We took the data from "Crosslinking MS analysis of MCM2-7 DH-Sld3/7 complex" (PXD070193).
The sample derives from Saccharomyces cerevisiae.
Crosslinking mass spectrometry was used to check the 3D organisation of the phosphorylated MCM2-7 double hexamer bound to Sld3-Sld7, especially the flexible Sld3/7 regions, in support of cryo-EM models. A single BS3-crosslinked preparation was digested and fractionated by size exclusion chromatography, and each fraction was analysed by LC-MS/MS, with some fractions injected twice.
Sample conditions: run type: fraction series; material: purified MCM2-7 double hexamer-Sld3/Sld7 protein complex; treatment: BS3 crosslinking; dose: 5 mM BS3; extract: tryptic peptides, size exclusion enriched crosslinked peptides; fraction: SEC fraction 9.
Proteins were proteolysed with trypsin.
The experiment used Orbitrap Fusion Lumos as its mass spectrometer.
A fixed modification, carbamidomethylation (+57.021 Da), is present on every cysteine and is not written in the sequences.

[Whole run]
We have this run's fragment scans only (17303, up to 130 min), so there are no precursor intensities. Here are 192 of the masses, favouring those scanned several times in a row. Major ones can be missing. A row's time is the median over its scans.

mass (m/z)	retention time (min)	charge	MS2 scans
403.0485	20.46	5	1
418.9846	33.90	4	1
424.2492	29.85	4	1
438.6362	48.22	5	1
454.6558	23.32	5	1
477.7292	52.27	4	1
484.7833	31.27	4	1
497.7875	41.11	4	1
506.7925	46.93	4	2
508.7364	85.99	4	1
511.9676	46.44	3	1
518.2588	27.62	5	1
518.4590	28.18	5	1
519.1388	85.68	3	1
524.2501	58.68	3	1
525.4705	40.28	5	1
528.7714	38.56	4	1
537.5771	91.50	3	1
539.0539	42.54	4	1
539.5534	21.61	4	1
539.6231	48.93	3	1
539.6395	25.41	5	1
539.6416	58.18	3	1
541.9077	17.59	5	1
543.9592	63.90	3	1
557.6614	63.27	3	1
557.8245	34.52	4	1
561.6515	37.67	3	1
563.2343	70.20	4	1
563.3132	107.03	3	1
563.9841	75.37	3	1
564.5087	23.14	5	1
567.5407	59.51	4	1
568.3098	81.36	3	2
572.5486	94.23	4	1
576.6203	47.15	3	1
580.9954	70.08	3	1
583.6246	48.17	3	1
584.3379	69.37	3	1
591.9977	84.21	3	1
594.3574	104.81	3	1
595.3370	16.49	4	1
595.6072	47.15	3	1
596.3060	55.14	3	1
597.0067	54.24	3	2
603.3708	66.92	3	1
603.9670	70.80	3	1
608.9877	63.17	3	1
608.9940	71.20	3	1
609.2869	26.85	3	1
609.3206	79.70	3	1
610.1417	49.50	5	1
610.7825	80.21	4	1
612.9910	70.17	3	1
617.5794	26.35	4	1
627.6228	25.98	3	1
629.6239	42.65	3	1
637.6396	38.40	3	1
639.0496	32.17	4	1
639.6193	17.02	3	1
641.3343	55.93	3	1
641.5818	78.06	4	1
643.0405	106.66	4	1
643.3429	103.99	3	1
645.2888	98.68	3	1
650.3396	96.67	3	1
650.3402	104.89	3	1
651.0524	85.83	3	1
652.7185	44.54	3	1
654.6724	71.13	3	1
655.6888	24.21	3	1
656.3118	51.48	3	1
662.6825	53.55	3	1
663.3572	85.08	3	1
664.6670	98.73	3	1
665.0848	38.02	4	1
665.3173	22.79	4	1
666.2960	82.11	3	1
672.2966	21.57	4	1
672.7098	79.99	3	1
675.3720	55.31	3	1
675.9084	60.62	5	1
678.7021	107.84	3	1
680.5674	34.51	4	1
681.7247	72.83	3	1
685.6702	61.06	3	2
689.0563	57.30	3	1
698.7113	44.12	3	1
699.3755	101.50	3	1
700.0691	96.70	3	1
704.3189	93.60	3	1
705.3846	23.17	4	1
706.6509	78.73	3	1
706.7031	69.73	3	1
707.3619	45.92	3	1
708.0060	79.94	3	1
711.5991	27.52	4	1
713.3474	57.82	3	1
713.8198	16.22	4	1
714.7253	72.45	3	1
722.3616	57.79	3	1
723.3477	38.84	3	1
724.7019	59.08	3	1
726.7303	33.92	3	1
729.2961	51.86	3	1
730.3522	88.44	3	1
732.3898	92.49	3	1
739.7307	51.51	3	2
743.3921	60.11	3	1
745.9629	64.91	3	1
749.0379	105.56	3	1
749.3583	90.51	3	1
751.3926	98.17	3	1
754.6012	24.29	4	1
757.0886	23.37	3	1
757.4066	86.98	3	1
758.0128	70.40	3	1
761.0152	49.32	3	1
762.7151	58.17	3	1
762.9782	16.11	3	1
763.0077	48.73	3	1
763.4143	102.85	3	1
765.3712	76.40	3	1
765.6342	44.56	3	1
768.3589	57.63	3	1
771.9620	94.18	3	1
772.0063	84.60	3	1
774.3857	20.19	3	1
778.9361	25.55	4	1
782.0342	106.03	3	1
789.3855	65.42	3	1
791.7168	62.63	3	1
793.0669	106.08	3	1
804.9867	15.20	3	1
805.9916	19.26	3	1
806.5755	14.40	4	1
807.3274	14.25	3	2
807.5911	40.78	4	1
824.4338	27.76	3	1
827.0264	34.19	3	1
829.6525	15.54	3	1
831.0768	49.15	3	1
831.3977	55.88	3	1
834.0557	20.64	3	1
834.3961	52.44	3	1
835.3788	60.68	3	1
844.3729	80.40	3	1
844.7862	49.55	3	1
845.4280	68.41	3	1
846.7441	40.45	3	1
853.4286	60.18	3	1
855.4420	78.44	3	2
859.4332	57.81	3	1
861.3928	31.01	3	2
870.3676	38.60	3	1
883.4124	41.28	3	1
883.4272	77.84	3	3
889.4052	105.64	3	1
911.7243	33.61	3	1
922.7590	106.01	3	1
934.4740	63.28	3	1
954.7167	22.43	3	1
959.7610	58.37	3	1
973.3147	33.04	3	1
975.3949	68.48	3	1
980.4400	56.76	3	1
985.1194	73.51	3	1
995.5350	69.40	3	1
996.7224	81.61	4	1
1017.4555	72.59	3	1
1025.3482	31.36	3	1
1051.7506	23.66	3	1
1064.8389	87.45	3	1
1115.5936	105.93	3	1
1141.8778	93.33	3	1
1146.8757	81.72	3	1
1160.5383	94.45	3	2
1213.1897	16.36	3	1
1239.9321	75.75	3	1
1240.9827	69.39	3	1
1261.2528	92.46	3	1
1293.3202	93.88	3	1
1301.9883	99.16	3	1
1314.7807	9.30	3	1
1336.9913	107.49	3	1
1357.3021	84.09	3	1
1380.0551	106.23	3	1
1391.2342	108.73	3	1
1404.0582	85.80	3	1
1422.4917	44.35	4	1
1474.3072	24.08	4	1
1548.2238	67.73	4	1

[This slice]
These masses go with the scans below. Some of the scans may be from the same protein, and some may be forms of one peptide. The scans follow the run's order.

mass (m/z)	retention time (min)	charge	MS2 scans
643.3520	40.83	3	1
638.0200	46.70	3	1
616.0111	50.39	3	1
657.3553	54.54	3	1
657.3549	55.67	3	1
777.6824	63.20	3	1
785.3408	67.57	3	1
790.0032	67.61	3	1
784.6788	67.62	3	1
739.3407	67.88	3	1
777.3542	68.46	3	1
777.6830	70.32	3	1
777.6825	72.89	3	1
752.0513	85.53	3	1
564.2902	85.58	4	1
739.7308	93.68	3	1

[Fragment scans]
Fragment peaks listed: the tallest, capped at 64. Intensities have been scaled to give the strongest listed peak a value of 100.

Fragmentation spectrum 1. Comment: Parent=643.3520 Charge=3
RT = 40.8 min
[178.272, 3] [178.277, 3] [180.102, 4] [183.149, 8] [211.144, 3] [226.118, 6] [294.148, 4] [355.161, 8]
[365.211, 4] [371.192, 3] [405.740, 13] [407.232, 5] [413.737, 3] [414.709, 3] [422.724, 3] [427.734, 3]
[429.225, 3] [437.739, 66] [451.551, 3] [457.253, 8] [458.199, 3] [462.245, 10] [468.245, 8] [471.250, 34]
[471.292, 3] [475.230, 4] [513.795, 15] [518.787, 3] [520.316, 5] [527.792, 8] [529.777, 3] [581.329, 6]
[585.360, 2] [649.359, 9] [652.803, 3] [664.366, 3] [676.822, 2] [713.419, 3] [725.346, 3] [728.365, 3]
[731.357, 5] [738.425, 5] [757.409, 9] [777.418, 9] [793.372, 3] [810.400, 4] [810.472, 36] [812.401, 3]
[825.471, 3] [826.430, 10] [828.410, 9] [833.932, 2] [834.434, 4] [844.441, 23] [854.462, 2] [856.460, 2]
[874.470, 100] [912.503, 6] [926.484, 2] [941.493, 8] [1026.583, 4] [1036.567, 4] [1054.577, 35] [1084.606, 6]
Fragment ions:
183.149  internal-PI-CO
211.144  internal-PI
226.118  internal-PQ
294.148  y2
355.161  internal-PQE
371.192  internal-QEL
405.740  y7-CH4SO++
407.232  y3
422.724  b7++
429.225  y7-NH3++
437.739  y7++
462.245  b8-H2O++
468.245  internal-IPQE
471.250  b8++
518.787  b9-H2O++
520.316  y4
527.792  b9++
581.329  internal-PQELL
585.360  y5-CH4SO
649.359  y5
713.419  y6-CH4SO
728.365  internal-PQELLM(ox)
757.409  b6
777.418  y6
810.472  y7-CH4SO
826.430  b7-H2O
844.441  b7
856.460  y7-H2O
874.470  y7
941.493  b8
1026.583  a9
1036.567  b9-H2O
1054.577  b9
1084.606  y9
Peptide call: KKEEEISPIPQELLM(ox)K (prob. 99%)
Protein: DNA replication licensing factor MCM2 (MCM2, P29469)

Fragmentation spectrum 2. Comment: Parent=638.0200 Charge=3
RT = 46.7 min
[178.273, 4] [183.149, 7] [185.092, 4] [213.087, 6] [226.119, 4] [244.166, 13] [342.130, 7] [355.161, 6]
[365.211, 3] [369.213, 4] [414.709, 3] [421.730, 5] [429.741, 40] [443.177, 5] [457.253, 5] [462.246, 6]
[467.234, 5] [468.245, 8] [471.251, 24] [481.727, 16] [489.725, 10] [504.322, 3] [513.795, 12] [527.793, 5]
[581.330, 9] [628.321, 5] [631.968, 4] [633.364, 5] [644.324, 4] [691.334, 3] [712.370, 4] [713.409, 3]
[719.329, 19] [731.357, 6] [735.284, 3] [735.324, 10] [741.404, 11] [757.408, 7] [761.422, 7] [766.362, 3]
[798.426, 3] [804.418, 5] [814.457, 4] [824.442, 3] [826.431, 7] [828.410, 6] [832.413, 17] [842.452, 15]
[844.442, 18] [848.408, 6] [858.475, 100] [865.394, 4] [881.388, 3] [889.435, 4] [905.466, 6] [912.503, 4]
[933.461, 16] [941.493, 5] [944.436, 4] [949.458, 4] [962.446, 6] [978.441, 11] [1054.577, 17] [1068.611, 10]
Compared with scan 1, the neutral mass is about 16.00 Da lighter. The peaks in common include that scan's b6, b7, b8, b8++, b9 and b9++. Shifted by that mass, divided by the ion's charge: that scan's y4 to 504.322, y5 to 633.364, y6 to 761.422, y7 to 858.475, y7++ to 429.741.
Fragment ions:
185.092  internal-SP
226.119  internal-PQ
355.161  internal-PQE
369.213  b3-NH3
429.741  y7++
462.246  b8-H2O++
468.245  internal-IPQE
471.251  b8++
504.322  y4
527.793  b9++
581.330  internal-PQELL
633.364  y5
644.324  b5
712.370  internal-PQELLM
757.408  b6
761.422  y6
826.431  b7-H2O
844.442  b7
858.475  y7
941.493  b8
1054.577  b9
1068.611  y9
Peptide call: KKEEEISPIPQELLMK (prob. 99%)
Protein: DNA replication licensing factor MCM2 (MCM2, P29469)

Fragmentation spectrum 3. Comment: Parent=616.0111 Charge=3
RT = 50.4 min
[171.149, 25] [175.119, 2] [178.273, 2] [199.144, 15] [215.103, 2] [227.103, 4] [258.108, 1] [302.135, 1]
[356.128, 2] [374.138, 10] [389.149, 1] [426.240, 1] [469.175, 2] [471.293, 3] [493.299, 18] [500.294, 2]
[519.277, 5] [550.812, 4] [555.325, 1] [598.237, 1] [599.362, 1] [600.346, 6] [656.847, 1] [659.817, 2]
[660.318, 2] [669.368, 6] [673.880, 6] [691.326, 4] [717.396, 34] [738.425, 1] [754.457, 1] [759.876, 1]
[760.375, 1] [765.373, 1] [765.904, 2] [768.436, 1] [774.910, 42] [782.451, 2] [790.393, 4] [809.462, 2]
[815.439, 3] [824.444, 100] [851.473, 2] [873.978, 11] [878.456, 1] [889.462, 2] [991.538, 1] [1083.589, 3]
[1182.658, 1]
Fragment ions:
171.149  a2
175.119  y1
199.144  b2
215.103  internal-VD
302.135  internal-VDS
493.299  y8++
500.294  y4-NH3
550.812  y9++
599.362  y5-NH3
600.346  y10++
656.847  b12-NH3++
673.880  y11++
717.396  y12++
765.904  y13-H2O++
774.910  y13++
815.439  y14-H2O++
824.444  y14++
873.978  y15++
1083.589  y9-NH3
1182.658  y10-NH3
Peptide call: VVVDSFVDAQK(ac)VSVRR (prob. 85%); or other (prob. 15%)
Protein: DNA replication licensing factor MCM2 (MCM2, P29469)

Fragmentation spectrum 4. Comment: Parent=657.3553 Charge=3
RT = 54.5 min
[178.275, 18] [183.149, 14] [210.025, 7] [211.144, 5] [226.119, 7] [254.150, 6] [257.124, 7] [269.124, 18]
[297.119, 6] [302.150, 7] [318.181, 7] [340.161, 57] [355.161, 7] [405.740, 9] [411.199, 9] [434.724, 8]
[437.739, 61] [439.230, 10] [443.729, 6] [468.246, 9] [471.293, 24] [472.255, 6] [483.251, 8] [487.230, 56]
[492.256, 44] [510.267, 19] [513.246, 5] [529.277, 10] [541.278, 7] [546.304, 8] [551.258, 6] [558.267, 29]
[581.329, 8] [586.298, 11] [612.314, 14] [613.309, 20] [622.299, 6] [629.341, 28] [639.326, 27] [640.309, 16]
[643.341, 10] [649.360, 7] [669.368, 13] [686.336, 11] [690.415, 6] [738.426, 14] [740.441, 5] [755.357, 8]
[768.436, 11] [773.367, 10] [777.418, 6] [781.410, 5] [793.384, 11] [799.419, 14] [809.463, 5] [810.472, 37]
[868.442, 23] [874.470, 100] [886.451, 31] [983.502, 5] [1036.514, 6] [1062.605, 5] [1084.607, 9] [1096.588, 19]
Fragment ions:
355.161  internal-PQE
405.740  y7-CH4SO++
434.724  b7-H2O++
437.739  y7++
443.729  b7++
468.246  internal-IPQE
483.251  b8-H2O++
492.256  b8++
581.329  internal-PQELL
649.360  y5
686.336  b5
777.418  y6
781.410  b6-H2O
799.419  b6
810.472  y7-CH4SO
868.442  b7-H2O
874.470  y7
886.451  b7
983.502  b8
1084.607  y9
1096.588  b9
Peptide call: KK(ac)EEEISPIPQELLM(ox)K (prob. 20%); or K(ac)KEEEISPIPQELLM(ox)K (prob. 15%); or other (prob. 65%)
The peaks do not settle the modification site.
Protein: DNA replication licensing factor MCM2 (MCM2, P29469), if the peptide is right

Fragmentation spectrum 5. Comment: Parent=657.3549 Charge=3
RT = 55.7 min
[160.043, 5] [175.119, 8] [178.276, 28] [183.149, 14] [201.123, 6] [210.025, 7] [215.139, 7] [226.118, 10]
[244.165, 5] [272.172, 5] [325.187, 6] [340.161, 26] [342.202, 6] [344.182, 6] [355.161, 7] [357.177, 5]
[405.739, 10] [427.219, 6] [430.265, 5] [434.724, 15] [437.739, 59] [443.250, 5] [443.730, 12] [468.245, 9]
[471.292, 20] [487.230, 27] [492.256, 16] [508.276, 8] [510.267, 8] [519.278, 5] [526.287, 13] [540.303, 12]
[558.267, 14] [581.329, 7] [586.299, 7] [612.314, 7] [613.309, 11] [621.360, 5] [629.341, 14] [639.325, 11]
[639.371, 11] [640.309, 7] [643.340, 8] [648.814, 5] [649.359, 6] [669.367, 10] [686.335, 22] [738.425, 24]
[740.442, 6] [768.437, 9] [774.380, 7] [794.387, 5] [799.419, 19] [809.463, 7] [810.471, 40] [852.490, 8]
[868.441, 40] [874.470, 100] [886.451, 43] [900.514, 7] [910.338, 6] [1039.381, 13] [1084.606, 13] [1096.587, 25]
Fragment ions:
201.123  internal-IS
226.118  internal-PQ
325.187  y5++
355.161  internal-PQE
405.739  y7-CH4SO++
427.219  internal-EISP
434.724  b7-H2O++
437.739  y7++
443.730  b7++
468.245  internal-IPQE
492.256  b8++
581.329  internal-PQELL
649.359  y5
686.335  b5
799.419  b6
810.471  y7-CH4SO
868.441  b7-H2O
874.470  y7
886.451  b7
1084.606  y9
1096.587  b9
Peptide call: K(ac)KEEEISPIPQELLM(ox)K (prob. 25%); or KK(ac)EEEISPIPQELLM(ox)K (prob. 15%); or other (prob. 60%)
The peaks do not settle the modification site.
Protein: DNA replication licensing factor MCM2 (MCM2, P29469), if the peptide is right

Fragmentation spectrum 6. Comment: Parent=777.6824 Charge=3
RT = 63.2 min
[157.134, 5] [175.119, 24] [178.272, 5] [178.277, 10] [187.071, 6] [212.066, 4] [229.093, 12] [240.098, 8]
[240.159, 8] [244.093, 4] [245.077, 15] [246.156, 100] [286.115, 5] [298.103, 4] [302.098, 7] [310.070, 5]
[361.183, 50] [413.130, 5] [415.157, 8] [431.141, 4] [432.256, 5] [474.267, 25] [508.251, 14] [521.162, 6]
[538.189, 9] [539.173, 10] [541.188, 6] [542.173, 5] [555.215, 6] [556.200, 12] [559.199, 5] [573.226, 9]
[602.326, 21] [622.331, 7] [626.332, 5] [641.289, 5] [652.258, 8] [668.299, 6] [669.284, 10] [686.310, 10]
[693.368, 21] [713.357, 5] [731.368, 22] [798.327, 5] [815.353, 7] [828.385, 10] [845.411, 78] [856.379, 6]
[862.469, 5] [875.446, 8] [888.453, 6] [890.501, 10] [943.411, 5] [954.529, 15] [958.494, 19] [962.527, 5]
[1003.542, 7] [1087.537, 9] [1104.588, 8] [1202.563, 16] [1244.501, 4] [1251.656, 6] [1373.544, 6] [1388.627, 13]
Fragment ions:
175.119  y1
187.071  internal-GE
212.066  b2-NH3
229.093  b2
244.093  internal-NE
245.077  internal-ED
246.156  y2
286.115  b3
302.098  internal-GED
361.183  y3
415.157  b4
431.141  internal-GEDE
474.267  y4
555.215  b6-H2O
556.200  b6-NH3
573.226  b6
602.326  y5
668.299  b7-H2O
669.284  b7-NH3
686.310  b7
713.357  y6-H2O
731.368  y6
798.327  b8-NH3
815.353  b8
828.385  y7-NH3
845.411  y7
943.411  b9
958.494  y8
1087.537  y9
1202.563  y10
1244.501  b12
1373.544  b13
1388.627  y12
Peptide call: NNGESAIEQGEDEINEQLN(deam)AR (prob. 99%)
Protein: DNA replication licensing factor MCM2 (MCM2, P29469)

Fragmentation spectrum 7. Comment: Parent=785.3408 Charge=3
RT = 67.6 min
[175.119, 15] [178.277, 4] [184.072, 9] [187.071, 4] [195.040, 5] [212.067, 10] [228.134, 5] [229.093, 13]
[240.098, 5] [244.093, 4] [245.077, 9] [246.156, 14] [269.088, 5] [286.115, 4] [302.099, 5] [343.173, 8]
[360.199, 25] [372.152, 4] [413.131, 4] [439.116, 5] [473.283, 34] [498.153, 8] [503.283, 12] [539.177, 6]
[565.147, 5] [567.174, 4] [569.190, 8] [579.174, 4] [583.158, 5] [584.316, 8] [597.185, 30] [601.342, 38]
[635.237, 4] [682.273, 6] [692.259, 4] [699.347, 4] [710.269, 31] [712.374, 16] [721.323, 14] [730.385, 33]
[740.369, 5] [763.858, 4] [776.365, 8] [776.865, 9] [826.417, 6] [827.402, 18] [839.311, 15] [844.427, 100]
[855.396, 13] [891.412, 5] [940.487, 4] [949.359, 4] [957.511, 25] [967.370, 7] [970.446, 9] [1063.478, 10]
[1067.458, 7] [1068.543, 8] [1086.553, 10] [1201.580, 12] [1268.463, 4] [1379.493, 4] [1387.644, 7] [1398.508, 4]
Fragment ions: nothing assigned
Peptide call: unassigned

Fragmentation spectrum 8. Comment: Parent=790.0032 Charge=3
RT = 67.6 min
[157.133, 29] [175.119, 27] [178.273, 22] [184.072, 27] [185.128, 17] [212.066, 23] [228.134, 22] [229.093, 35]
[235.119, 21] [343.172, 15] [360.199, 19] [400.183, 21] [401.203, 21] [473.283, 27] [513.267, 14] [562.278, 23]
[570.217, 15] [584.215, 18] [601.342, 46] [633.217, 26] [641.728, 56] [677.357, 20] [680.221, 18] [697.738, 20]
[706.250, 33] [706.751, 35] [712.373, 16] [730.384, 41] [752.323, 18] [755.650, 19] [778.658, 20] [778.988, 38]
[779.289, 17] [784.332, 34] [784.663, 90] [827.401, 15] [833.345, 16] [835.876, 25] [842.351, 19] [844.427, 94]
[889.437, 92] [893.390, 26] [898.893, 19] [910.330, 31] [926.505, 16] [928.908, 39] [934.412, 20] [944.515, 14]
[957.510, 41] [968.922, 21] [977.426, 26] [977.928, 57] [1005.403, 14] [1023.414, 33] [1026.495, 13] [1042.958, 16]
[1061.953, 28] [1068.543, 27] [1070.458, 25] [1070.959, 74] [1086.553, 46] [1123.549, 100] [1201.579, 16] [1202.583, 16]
Fragment ions:
175.119  y1
212.066  b2-NH3
229.093  b2
343.172  y3-NH3
360.199  y3
401.203  internal-ESAI
473.283  y4
601.342  y5
712.373  y6-H2O
730.384  y6
784.332  prec-NH3+++
784.663  prec-NH3+++ M+1
827.401  y7-NH3
844.427  y7
957.510  y8
968.922  y17-NH3++
977.426  y17++
977.928  y17++ M+1
1061.953  y19-NH3++
1068.543  y9-H2O
1070.458  y19++
1086.553  y9
1201.579  y10
1202.583  y10 M+1
Peptide call: NNGESAIEQGEDEINEQLNAR with a calcium ion in place of two protons (+37.947 Da); the site is not settled (prob. 90%)
Protein: DNA replication licensing factor MCM2 (MCM2, P29469)

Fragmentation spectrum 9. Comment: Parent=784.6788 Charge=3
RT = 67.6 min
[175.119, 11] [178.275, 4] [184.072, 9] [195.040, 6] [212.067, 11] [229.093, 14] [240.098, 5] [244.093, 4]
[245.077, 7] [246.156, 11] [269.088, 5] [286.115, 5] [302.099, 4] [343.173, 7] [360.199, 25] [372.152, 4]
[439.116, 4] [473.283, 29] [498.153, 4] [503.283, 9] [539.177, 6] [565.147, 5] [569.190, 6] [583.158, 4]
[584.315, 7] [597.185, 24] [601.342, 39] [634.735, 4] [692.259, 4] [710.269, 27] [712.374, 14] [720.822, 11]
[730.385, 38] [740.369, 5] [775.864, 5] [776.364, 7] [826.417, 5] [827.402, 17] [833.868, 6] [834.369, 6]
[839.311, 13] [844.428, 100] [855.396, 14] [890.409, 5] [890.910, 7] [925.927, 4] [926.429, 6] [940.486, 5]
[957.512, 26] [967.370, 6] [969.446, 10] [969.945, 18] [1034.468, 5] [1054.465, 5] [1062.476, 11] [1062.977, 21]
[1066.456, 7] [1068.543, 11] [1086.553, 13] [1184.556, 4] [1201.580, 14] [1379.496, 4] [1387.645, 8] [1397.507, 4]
Relative to scan 8, this peptide measures about 15.97 Da lighter. The peaks in common include scan 8's y3, y4, y5, y6, y7, y8, y9 and y10. Moved by the same mass, divided by the ion's charge: scan 8's y17++ to 969.446, y19++ to 1062.476.
Fragment ions:
175.119  y1
212.067  b2-NH3
229.093  b2
244.093  internal-NE
245.077  internal-ED
246.156  y2
269.088  b3-NH3
286.115  b3
302.099  internal-GED
343.173  y3-NH3
360.199  y3
372.152  internal-NEQ
473.283  y4
584.315  y5-NH3
601.342  y5
712.374  y6-H2O
730.385  y6
826.417  y7-H2O
827.402  y7-NH3
833.868  y14++
834.369  y14++ M+1
844.428  y7
890.409  y15++
890.910  y15++ M+1
925.927  y16++
926.429  y16++ M+1
940.486  y8-NH3
957.512  y8
969.446  y17++
969.945  y17++ M+1
1062.476  y19++
1062.977  y19++ M+1
1068.543  y9-H2O
1086.553  y9
1184.556  y10-NH3
1201.580  y10
1387.645  y12
Peptide call: NNGESAIEQGEDEINEQLNAR, carrying a sodium ion in place of a proton (+21.982 Da) at an undetermined site (prob. 90%)
Protein: DNA replication licensing factor MCM2 (MCM2, P29469)

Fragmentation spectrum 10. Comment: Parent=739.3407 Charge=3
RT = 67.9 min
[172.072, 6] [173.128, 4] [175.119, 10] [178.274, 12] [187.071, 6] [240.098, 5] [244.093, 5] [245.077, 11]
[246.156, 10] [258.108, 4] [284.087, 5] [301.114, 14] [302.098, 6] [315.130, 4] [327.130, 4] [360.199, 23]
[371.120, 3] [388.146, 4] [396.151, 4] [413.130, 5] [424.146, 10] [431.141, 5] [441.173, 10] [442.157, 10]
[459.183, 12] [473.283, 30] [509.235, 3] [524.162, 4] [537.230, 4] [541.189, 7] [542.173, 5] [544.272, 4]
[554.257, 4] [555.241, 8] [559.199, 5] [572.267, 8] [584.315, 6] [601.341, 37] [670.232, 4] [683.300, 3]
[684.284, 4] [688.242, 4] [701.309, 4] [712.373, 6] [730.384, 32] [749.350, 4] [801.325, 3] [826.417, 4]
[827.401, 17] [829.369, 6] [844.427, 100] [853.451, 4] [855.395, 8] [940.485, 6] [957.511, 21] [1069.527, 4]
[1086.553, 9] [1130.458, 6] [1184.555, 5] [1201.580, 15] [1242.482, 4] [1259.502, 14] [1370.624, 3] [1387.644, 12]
Compared with scan 6, this peptide measures about 115.03 Da lighter. The peaks in common include that scan's y1 and y2. Shifted by that mass: scan 6's y7 to 730.384 (y6 here).
Fragment ions:
172.072  b2
175.119  y1
187.071  internal-GE
240.098  internal-EQ-H2O
244.093  internal-NE
245.077  internal-ED
246.156  y2
258.108  internal-EQ
284.087  b3-NH3
301.114  b3
302.098  internal-GED
315.130  internal-EQG
360.199  y3
371.120  b4-NH3
388.146  b4
431.141  internal-GEDE
441.173  b5-H2O
442.157  b5-NH3
459.183  b5
473.283  y4
544.272  a6
554.257  b6-H2O
555.241  b6-NH3
572.267  b6
584.315  y5-NH3
601.341  y5
683.300  b7-H2O
684.284  b7-NH3
701.309  b7
712.373  y6-H2O
730.384  y6
749.350  y13-H2O++
826.417  y7-H2O
827.401  y7-NH3
829.369  b8
844.427  y7
940.485  y8-NH3
957.511  y8
1069.527  y9-NH3
1086.553  y9
1130.458  b11
1184.555  y10-NH3
1201.580  y10
1242.482  b12-NH3
1259.502  b12
1370.624  y12-NH3
1387.644  y12
Peptide call: NGESAIEQGEDEINEQLNAR (prob. 99%)
Protein: DNA replication licensing factor MCM2 (MCM2, P29469)

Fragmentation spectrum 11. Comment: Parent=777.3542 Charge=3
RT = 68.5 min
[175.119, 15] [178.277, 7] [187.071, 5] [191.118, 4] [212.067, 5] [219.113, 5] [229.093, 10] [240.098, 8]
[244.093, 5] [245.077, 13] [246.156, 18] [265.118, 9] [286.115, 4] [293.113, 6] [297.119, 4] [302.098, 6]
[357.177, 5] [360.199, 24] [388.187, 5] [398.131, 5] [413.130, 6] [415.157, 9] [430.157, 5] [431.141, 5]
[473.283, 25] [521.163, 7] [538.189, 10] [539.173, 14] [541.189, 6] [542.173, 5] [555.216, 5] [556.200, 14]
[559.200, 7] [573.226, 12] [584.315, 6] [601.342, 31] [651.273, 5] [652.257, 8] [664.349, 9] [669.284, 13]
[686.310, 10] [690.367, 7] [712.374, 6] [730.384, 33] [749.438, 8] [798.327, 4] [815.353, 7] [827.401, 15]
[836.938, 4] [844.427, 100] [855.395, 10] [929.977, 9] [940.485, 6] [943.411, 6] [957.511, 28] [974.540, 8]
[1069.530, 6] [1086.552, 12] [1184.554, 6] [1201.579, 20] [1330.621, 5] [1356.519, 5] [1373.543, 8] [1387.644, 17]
Compared with scan 6, the neutral mass is about 0.98 Da lighter. Shared peaks include that scan's b4, b6, b7, b8, b9, b13, y1 and y2. Shifted by that mass: scan 6's y3 to 360.199, y4 to 473.283, y5 to 601.342, y6 to 730.384, y7 to 844.427.
Fragment ions:
175.119  y1
187.071  internal-GE
212.067  b2-NH3
229.093  b2
244.093  internal-NE
245.077  internal-ED
246.156  y2
286.115  b3
302.098  internal-GED
357.177  internal-EIN
360.199  y3
398.131  b4-NH3
415.157  b4
430.157  internal-QGED
431.141  internal-GEDE
473.283  y4
555.216  b6-H2O
556.200  b6-NH3
573.226  b6
584.315  y5-NH3
601.342  y5
669.284  b7-NH3
686.310  b7
712.374  y6-H2O
730.384  y6
798.327  b8-NH3
815.353  b8
827.401  y7-NH3
844.427  y7
940.485  y8-NH3
943.411  b9
957.511  y8
1069.530  y9-NH3
1086.552  y9
1184.554  y10-NH3
1201.579  y10
1330.621  y11
1356.519  b13-NH3
1373.543  b13
1387.644  y12
Peptide call: NNGESAIEQGEDEINEQLNAR (prob. 99%)
Protein: DNA replication licensing factor MCM2 (MCM2, P29469)

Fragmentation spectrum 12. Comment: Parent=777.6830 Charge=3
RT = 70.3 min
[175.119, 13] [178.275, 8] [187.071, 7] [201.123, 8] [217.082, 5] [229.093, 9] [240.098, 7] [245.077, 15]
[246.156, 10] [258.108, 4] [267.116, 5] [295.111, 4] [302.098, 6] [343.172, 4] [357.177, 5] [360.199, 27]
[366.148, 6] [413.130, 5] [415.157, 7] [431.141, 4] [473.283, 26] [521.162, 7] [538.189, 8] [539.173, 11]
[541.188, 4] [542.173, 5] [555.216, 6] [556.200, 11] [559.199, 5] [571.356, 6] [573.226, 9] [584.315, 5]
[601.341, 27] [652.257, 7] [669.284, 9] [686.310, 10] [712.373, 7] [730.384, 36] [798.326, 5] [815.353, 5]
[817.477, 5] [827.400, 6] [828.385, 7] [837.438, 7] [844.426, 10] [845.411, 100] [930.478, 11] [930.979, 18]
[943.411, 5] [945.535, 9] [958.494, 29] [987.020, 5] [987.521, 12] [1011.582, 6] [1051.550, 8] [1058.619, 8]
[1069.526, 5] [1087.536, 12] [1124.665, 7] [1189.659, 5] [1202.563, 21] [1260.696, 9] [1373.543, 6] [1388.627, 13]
Same precursor as scan 6, but 7 min later. A modification may sit on another residue here, which would move the fragments between the two sites. The peaks in common include that scan's b13, y1, y2, y7, y8, y9, y10 and y12.
Fragment ions:
175.119  y1
187.071  internal-GE
217.082  internal-ES
229.093  b2
240.098  internal-EQ-H2O
245.077  internal-ED
246.156  y2
258.108  internal-EQ
302.098  internal-GED
343.172  y3-NH3
360.199  y3
415.157  b4
431.141  internal-GEDE
473.283  y4
555.216  b6-H2O
556.200  b6-NH3
573.226  b6
584.315  y5-NH3
601.341  y5
669.284  b7-NH3
686.310  b7
712.373  y6-H2O
730.384  y6
798.326  b8-NH3
815.353  b8
827.400  y7-H2O
828.385  y7-NH3
845.411  y7
943.411  b9
958.494  y8
1069.526  y9-H2O
1087.536  y9
1202.563  y10
1373.543  b13
1388.627  y12
Peptide call: NNGESAIEQGEDEIN(deam)EQLNAR (prob. 99%)
Protein: DNA replication licensing factor MCM2 (MCM2, P29469)

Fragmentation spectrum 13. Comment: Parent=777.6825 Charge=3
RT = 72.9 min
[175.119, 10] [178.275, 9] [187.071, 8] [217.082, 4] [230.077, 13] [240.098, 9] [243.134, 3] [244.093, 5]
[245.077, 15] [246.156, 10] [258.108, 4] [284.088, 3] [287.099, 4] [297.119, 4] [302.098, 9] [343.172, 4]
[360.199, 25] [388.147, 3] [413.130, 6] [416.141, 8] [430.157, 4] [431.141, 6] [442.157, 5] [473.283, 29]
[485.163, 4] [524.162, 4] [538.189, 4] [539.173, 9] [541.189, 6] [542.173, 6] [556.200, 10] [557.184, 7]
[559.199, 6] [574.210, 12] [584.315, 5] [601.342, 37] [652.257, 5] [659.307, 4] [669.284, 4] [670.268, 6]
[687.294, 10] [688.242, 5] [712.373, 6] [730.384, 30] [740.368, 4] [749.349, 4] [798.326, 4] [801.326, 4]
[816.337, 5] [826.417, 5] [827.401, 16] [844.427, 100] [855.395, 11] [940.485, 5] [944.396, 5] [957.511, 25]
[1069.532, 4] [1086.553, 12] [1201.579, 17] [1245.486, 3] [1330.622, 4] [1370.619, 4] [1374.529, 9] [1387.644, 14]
Same precursor as scan 12, but 3 min later. A modification may sit on another residue here, which would move the fragments between the two sites. Recurring here: that scan's y1, y2, y3, y4, y5 and y6.
Fragment ions:
175.119  y1
187.071  internal-GE
217.082  internal-ES
230.077  b2
240.098  internal-EQ-H2O
243.134  internal-IE
244.093  internal-NE
245.077  internal-ED
246.156  y2
258.108  internal-EQ
284.088  internal-N(deam)GE-H2O
287.099  b3
302.098  internal-N(deam)GE
343.172  y3-NH3
360.199  y3
388.147  a4
416.141  b4
430.157  internal-QGED
431.141  internal-GEDE
473.283  y4
485.163  b5-H2O
556.200  b6-H2O
557.184  b6-NH3
574.210  b6
584.315  y5-NH3
601.342  y5
669.284  b7-H2O
670.268  b7-NH3
687.294  b7
712.373  y6-H2O
730.384  y6
749.349  y13-H2O++
798.326  b8-H2O
816.337  b8
826.417  y7-H2O
827.401  y7-NH3
844.427  y7
940.485  y8-NH3
944.396  b9
957.511  y8
1069.532  y9-NH3
1086.553  y9
1201.579  y10
1245.486  b12
1330.622  y11
1370.619  y12-NH3
1374.529  b13
1387.644  y12
Peptide call: NN(deam)GESAIEQGEDEINEQLNAR (prob. 70%); or N(deam)NGESAIEQGEDEINEQLNAR (prob. 30%)
The peaks do not settle the modification site.
Protein: DNA replication licensing factor MCM2 (MCM2, P29469)

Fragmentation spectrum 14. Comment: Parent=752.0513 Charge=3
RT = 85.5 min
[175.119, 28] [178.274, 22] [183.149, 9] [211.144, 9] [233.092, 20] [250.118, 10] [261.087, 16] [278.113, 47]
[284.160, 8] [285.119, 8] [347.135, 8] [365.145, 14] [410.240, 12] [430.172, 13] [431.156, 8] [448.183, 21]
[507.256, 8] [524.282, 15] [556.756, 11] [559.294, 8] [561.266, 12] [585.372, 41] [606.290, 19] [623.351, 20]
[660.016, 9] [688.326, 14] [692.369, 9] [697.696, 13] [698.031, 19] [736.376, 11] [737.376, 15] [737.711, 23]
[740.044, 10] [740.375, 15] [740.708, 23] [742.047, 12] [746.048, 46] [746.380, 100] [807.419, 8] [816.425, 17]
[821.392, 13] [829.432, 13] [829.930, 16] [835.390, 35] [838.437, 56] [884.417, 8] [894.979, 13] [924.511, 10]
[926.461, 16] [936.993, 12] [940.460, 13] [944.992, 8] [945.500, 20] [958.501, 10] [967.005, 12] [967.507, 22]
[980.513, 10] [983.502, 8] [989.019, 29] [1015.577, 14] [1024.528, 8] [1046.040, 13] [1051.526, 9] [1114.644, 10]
Fragment ions: nothing assigned
Peptide call: none found

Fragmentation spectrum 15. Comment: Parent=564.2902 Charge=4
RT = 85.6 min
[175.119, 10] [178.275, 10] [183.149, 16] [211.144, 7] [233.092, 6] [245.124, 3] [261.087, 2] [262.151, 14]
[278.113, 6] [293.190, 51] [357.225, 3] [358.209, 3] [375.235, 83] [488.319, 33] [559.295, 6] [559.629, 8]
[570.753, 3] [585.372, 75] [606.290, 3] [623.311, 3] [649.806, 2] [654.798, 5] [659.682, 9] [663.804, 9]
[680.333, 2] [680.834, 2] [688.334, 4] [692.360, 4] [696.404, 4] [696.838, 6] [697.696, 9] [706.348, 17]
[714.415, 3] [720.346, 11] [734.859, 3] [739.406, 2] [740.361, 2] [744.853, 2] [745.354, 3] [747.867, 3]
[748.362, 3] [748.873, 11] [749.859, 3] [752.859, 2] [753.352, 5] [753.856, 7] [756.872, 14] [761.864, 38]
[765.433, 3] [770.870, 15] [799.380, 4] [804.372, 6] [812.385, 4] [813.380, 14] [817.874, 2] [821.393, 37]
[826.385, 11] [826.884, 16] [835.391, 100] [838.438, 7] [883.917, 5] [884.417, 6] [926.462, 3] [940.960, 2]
Fragment ions:
175.119  y1
183.149  internal-LP-CO
211.144  internal-LP
245.124  y2-NH3
261.087  b2-NH3
262.151  y2
278.113  b2
293.190  y5++
357.225  y3-H2O
358.209  y3-NH3
375.235  y3
488.319  y4
585.372  y5
835.391  y7-H2O
838.438  y15++
Peptide call: YNSTLPLAQNVSLTEPILSR and a calcium ion in place of two protons (+37.947 Da), position not fixed by the fragments (prob. 40%); or other (prob. 60%)
Protein: DNA replication licensing factor MCM2 (MCM2, P29469), if the peptide is right

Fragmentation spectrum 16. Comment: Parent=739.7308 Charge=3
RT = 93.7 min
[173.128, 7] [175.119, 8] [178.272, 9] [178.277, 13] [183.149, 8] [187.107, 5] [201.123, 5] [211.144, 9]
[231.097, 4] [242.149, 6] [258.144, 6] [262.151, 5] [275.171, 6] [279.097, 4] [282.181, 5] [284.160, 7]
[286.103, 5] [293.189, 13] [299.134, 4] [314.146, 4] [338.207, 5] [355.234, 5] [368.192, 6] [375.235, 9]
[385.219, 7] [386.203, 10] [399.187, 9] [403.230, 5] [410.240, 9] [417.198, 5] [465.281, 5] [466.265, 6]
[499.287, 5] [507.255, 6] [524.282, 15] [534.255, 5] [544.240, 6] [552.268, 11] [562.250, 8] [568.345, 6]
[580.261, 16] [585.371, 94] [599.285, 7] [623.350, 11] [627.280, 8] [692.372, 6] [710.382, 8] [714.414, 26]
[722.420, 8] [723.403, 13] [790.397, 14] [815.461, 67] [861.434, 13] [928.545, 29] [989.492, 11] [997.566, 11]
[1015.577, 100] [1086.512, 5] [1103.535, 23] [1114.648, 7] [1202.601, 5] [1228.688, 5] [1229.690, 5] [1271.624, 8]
Fragment ions:
173.128  internal-SL-CO
175.119  y1
183.149  internal-LP-CO
187.107  internal-VS
201.123  internal-SL
211.144  internal-LP
231.097  internal-TE
262.151  y2
279.097  b2
282.181  internal-PLA
293.189  y5++
314.146  internal-AQN
375.235  y3
410.240  internal-PLAQ
417.198  internal-N(deam)STL
499.287  y9-H2O++
524.282  internal-PLAQN
552.268  a5
562.250  b5-H2O
568.345  y5-NH3
580.261  b5
585.371  y5
623.350  internal-PLAQNV
714.414  y6
790.397  b7
815.461  y7
861.434  b8
928.545  y8
989.492  b9
997.566  y9-H2O
1015.577  y9
1086.512  b10-NH3
1103.535  b10
1114.648  y10
1202.601  b11
1228.688  y11
1229.690  y11 M+1
1271.624  b12-H2O
Peptide call: YN(deam)STLPLAQNVSLTEPILSR (prob. 98%)
Protein: DNA replication licensing factor MCM2 (MCM2, P29469)

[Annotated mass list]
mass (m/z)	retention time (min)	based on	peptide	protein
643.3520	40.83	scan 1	KKEEEISPIPQELLM(ox)K	MCM2
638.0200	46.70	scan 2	KKEEEISPIPQELLMK	MCM2
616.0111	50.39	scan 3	VVVDSFVDAQK(ac)VSVRR	MCM2
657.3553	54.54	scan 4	KK(ac)EEEISPIPQELLM(ox)K (only a guess)	MCM2, if the peptide is right
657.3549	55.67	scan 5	K(ac)KEEEISPIPQELLM(ox)K (only a guess)	MCM2, if the peptide is right
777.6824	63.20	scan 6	NNGESAIEQGEDEINEQLN(deam)AR	MCM2
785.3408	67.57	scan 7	not assigned	-
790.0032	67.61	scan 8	NNGESAIEQGEDEINEQLNAR + a calcium ion in place of two protons (+37.947 Da) (site open)	MCM2
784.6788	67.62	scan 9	NNGESAIEQGEDEINEQLNAR with a sodium ion in place of a proton (+21.982 Da); the site is not settled	MCM2
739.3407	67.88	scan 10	NGESAIEQGEDEINEQLNAR	MCM2
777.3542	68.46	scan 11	NNGESAIEQGEDEINEQLNAR	MCM2
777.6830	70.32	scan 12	NNGESAIEQGEDEIN(deam)EQLNAR	MCM2
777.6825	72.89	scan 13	NN(deam)GESAIEQGEDEINEQLNAR (site uncertain)	MCM2
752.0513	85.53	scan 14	not assigned	-
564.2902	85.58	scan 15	YNSTLPLAQNVSLTEPILSR, carrying a calcium ion in place of two protons (+37.947 Da) at an undetermined site (only a guess)	MCM2, if the peptide is right
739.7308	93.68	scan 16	YN(deam)STLPLAQNVSLTEPILSR	MCM2

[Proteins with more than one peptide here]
- Scans 1, 2, 3, 6, 8, 9, 10, 11, 12, 13 and 16: 5 peptides of DNA replication licensing factor MCM2 (MCM2, P29469). These scans cover residues 657-676, 721-741, 750-765 and 840-855 of its 868 residues. Scans 4, 5 and 15 may belong here too.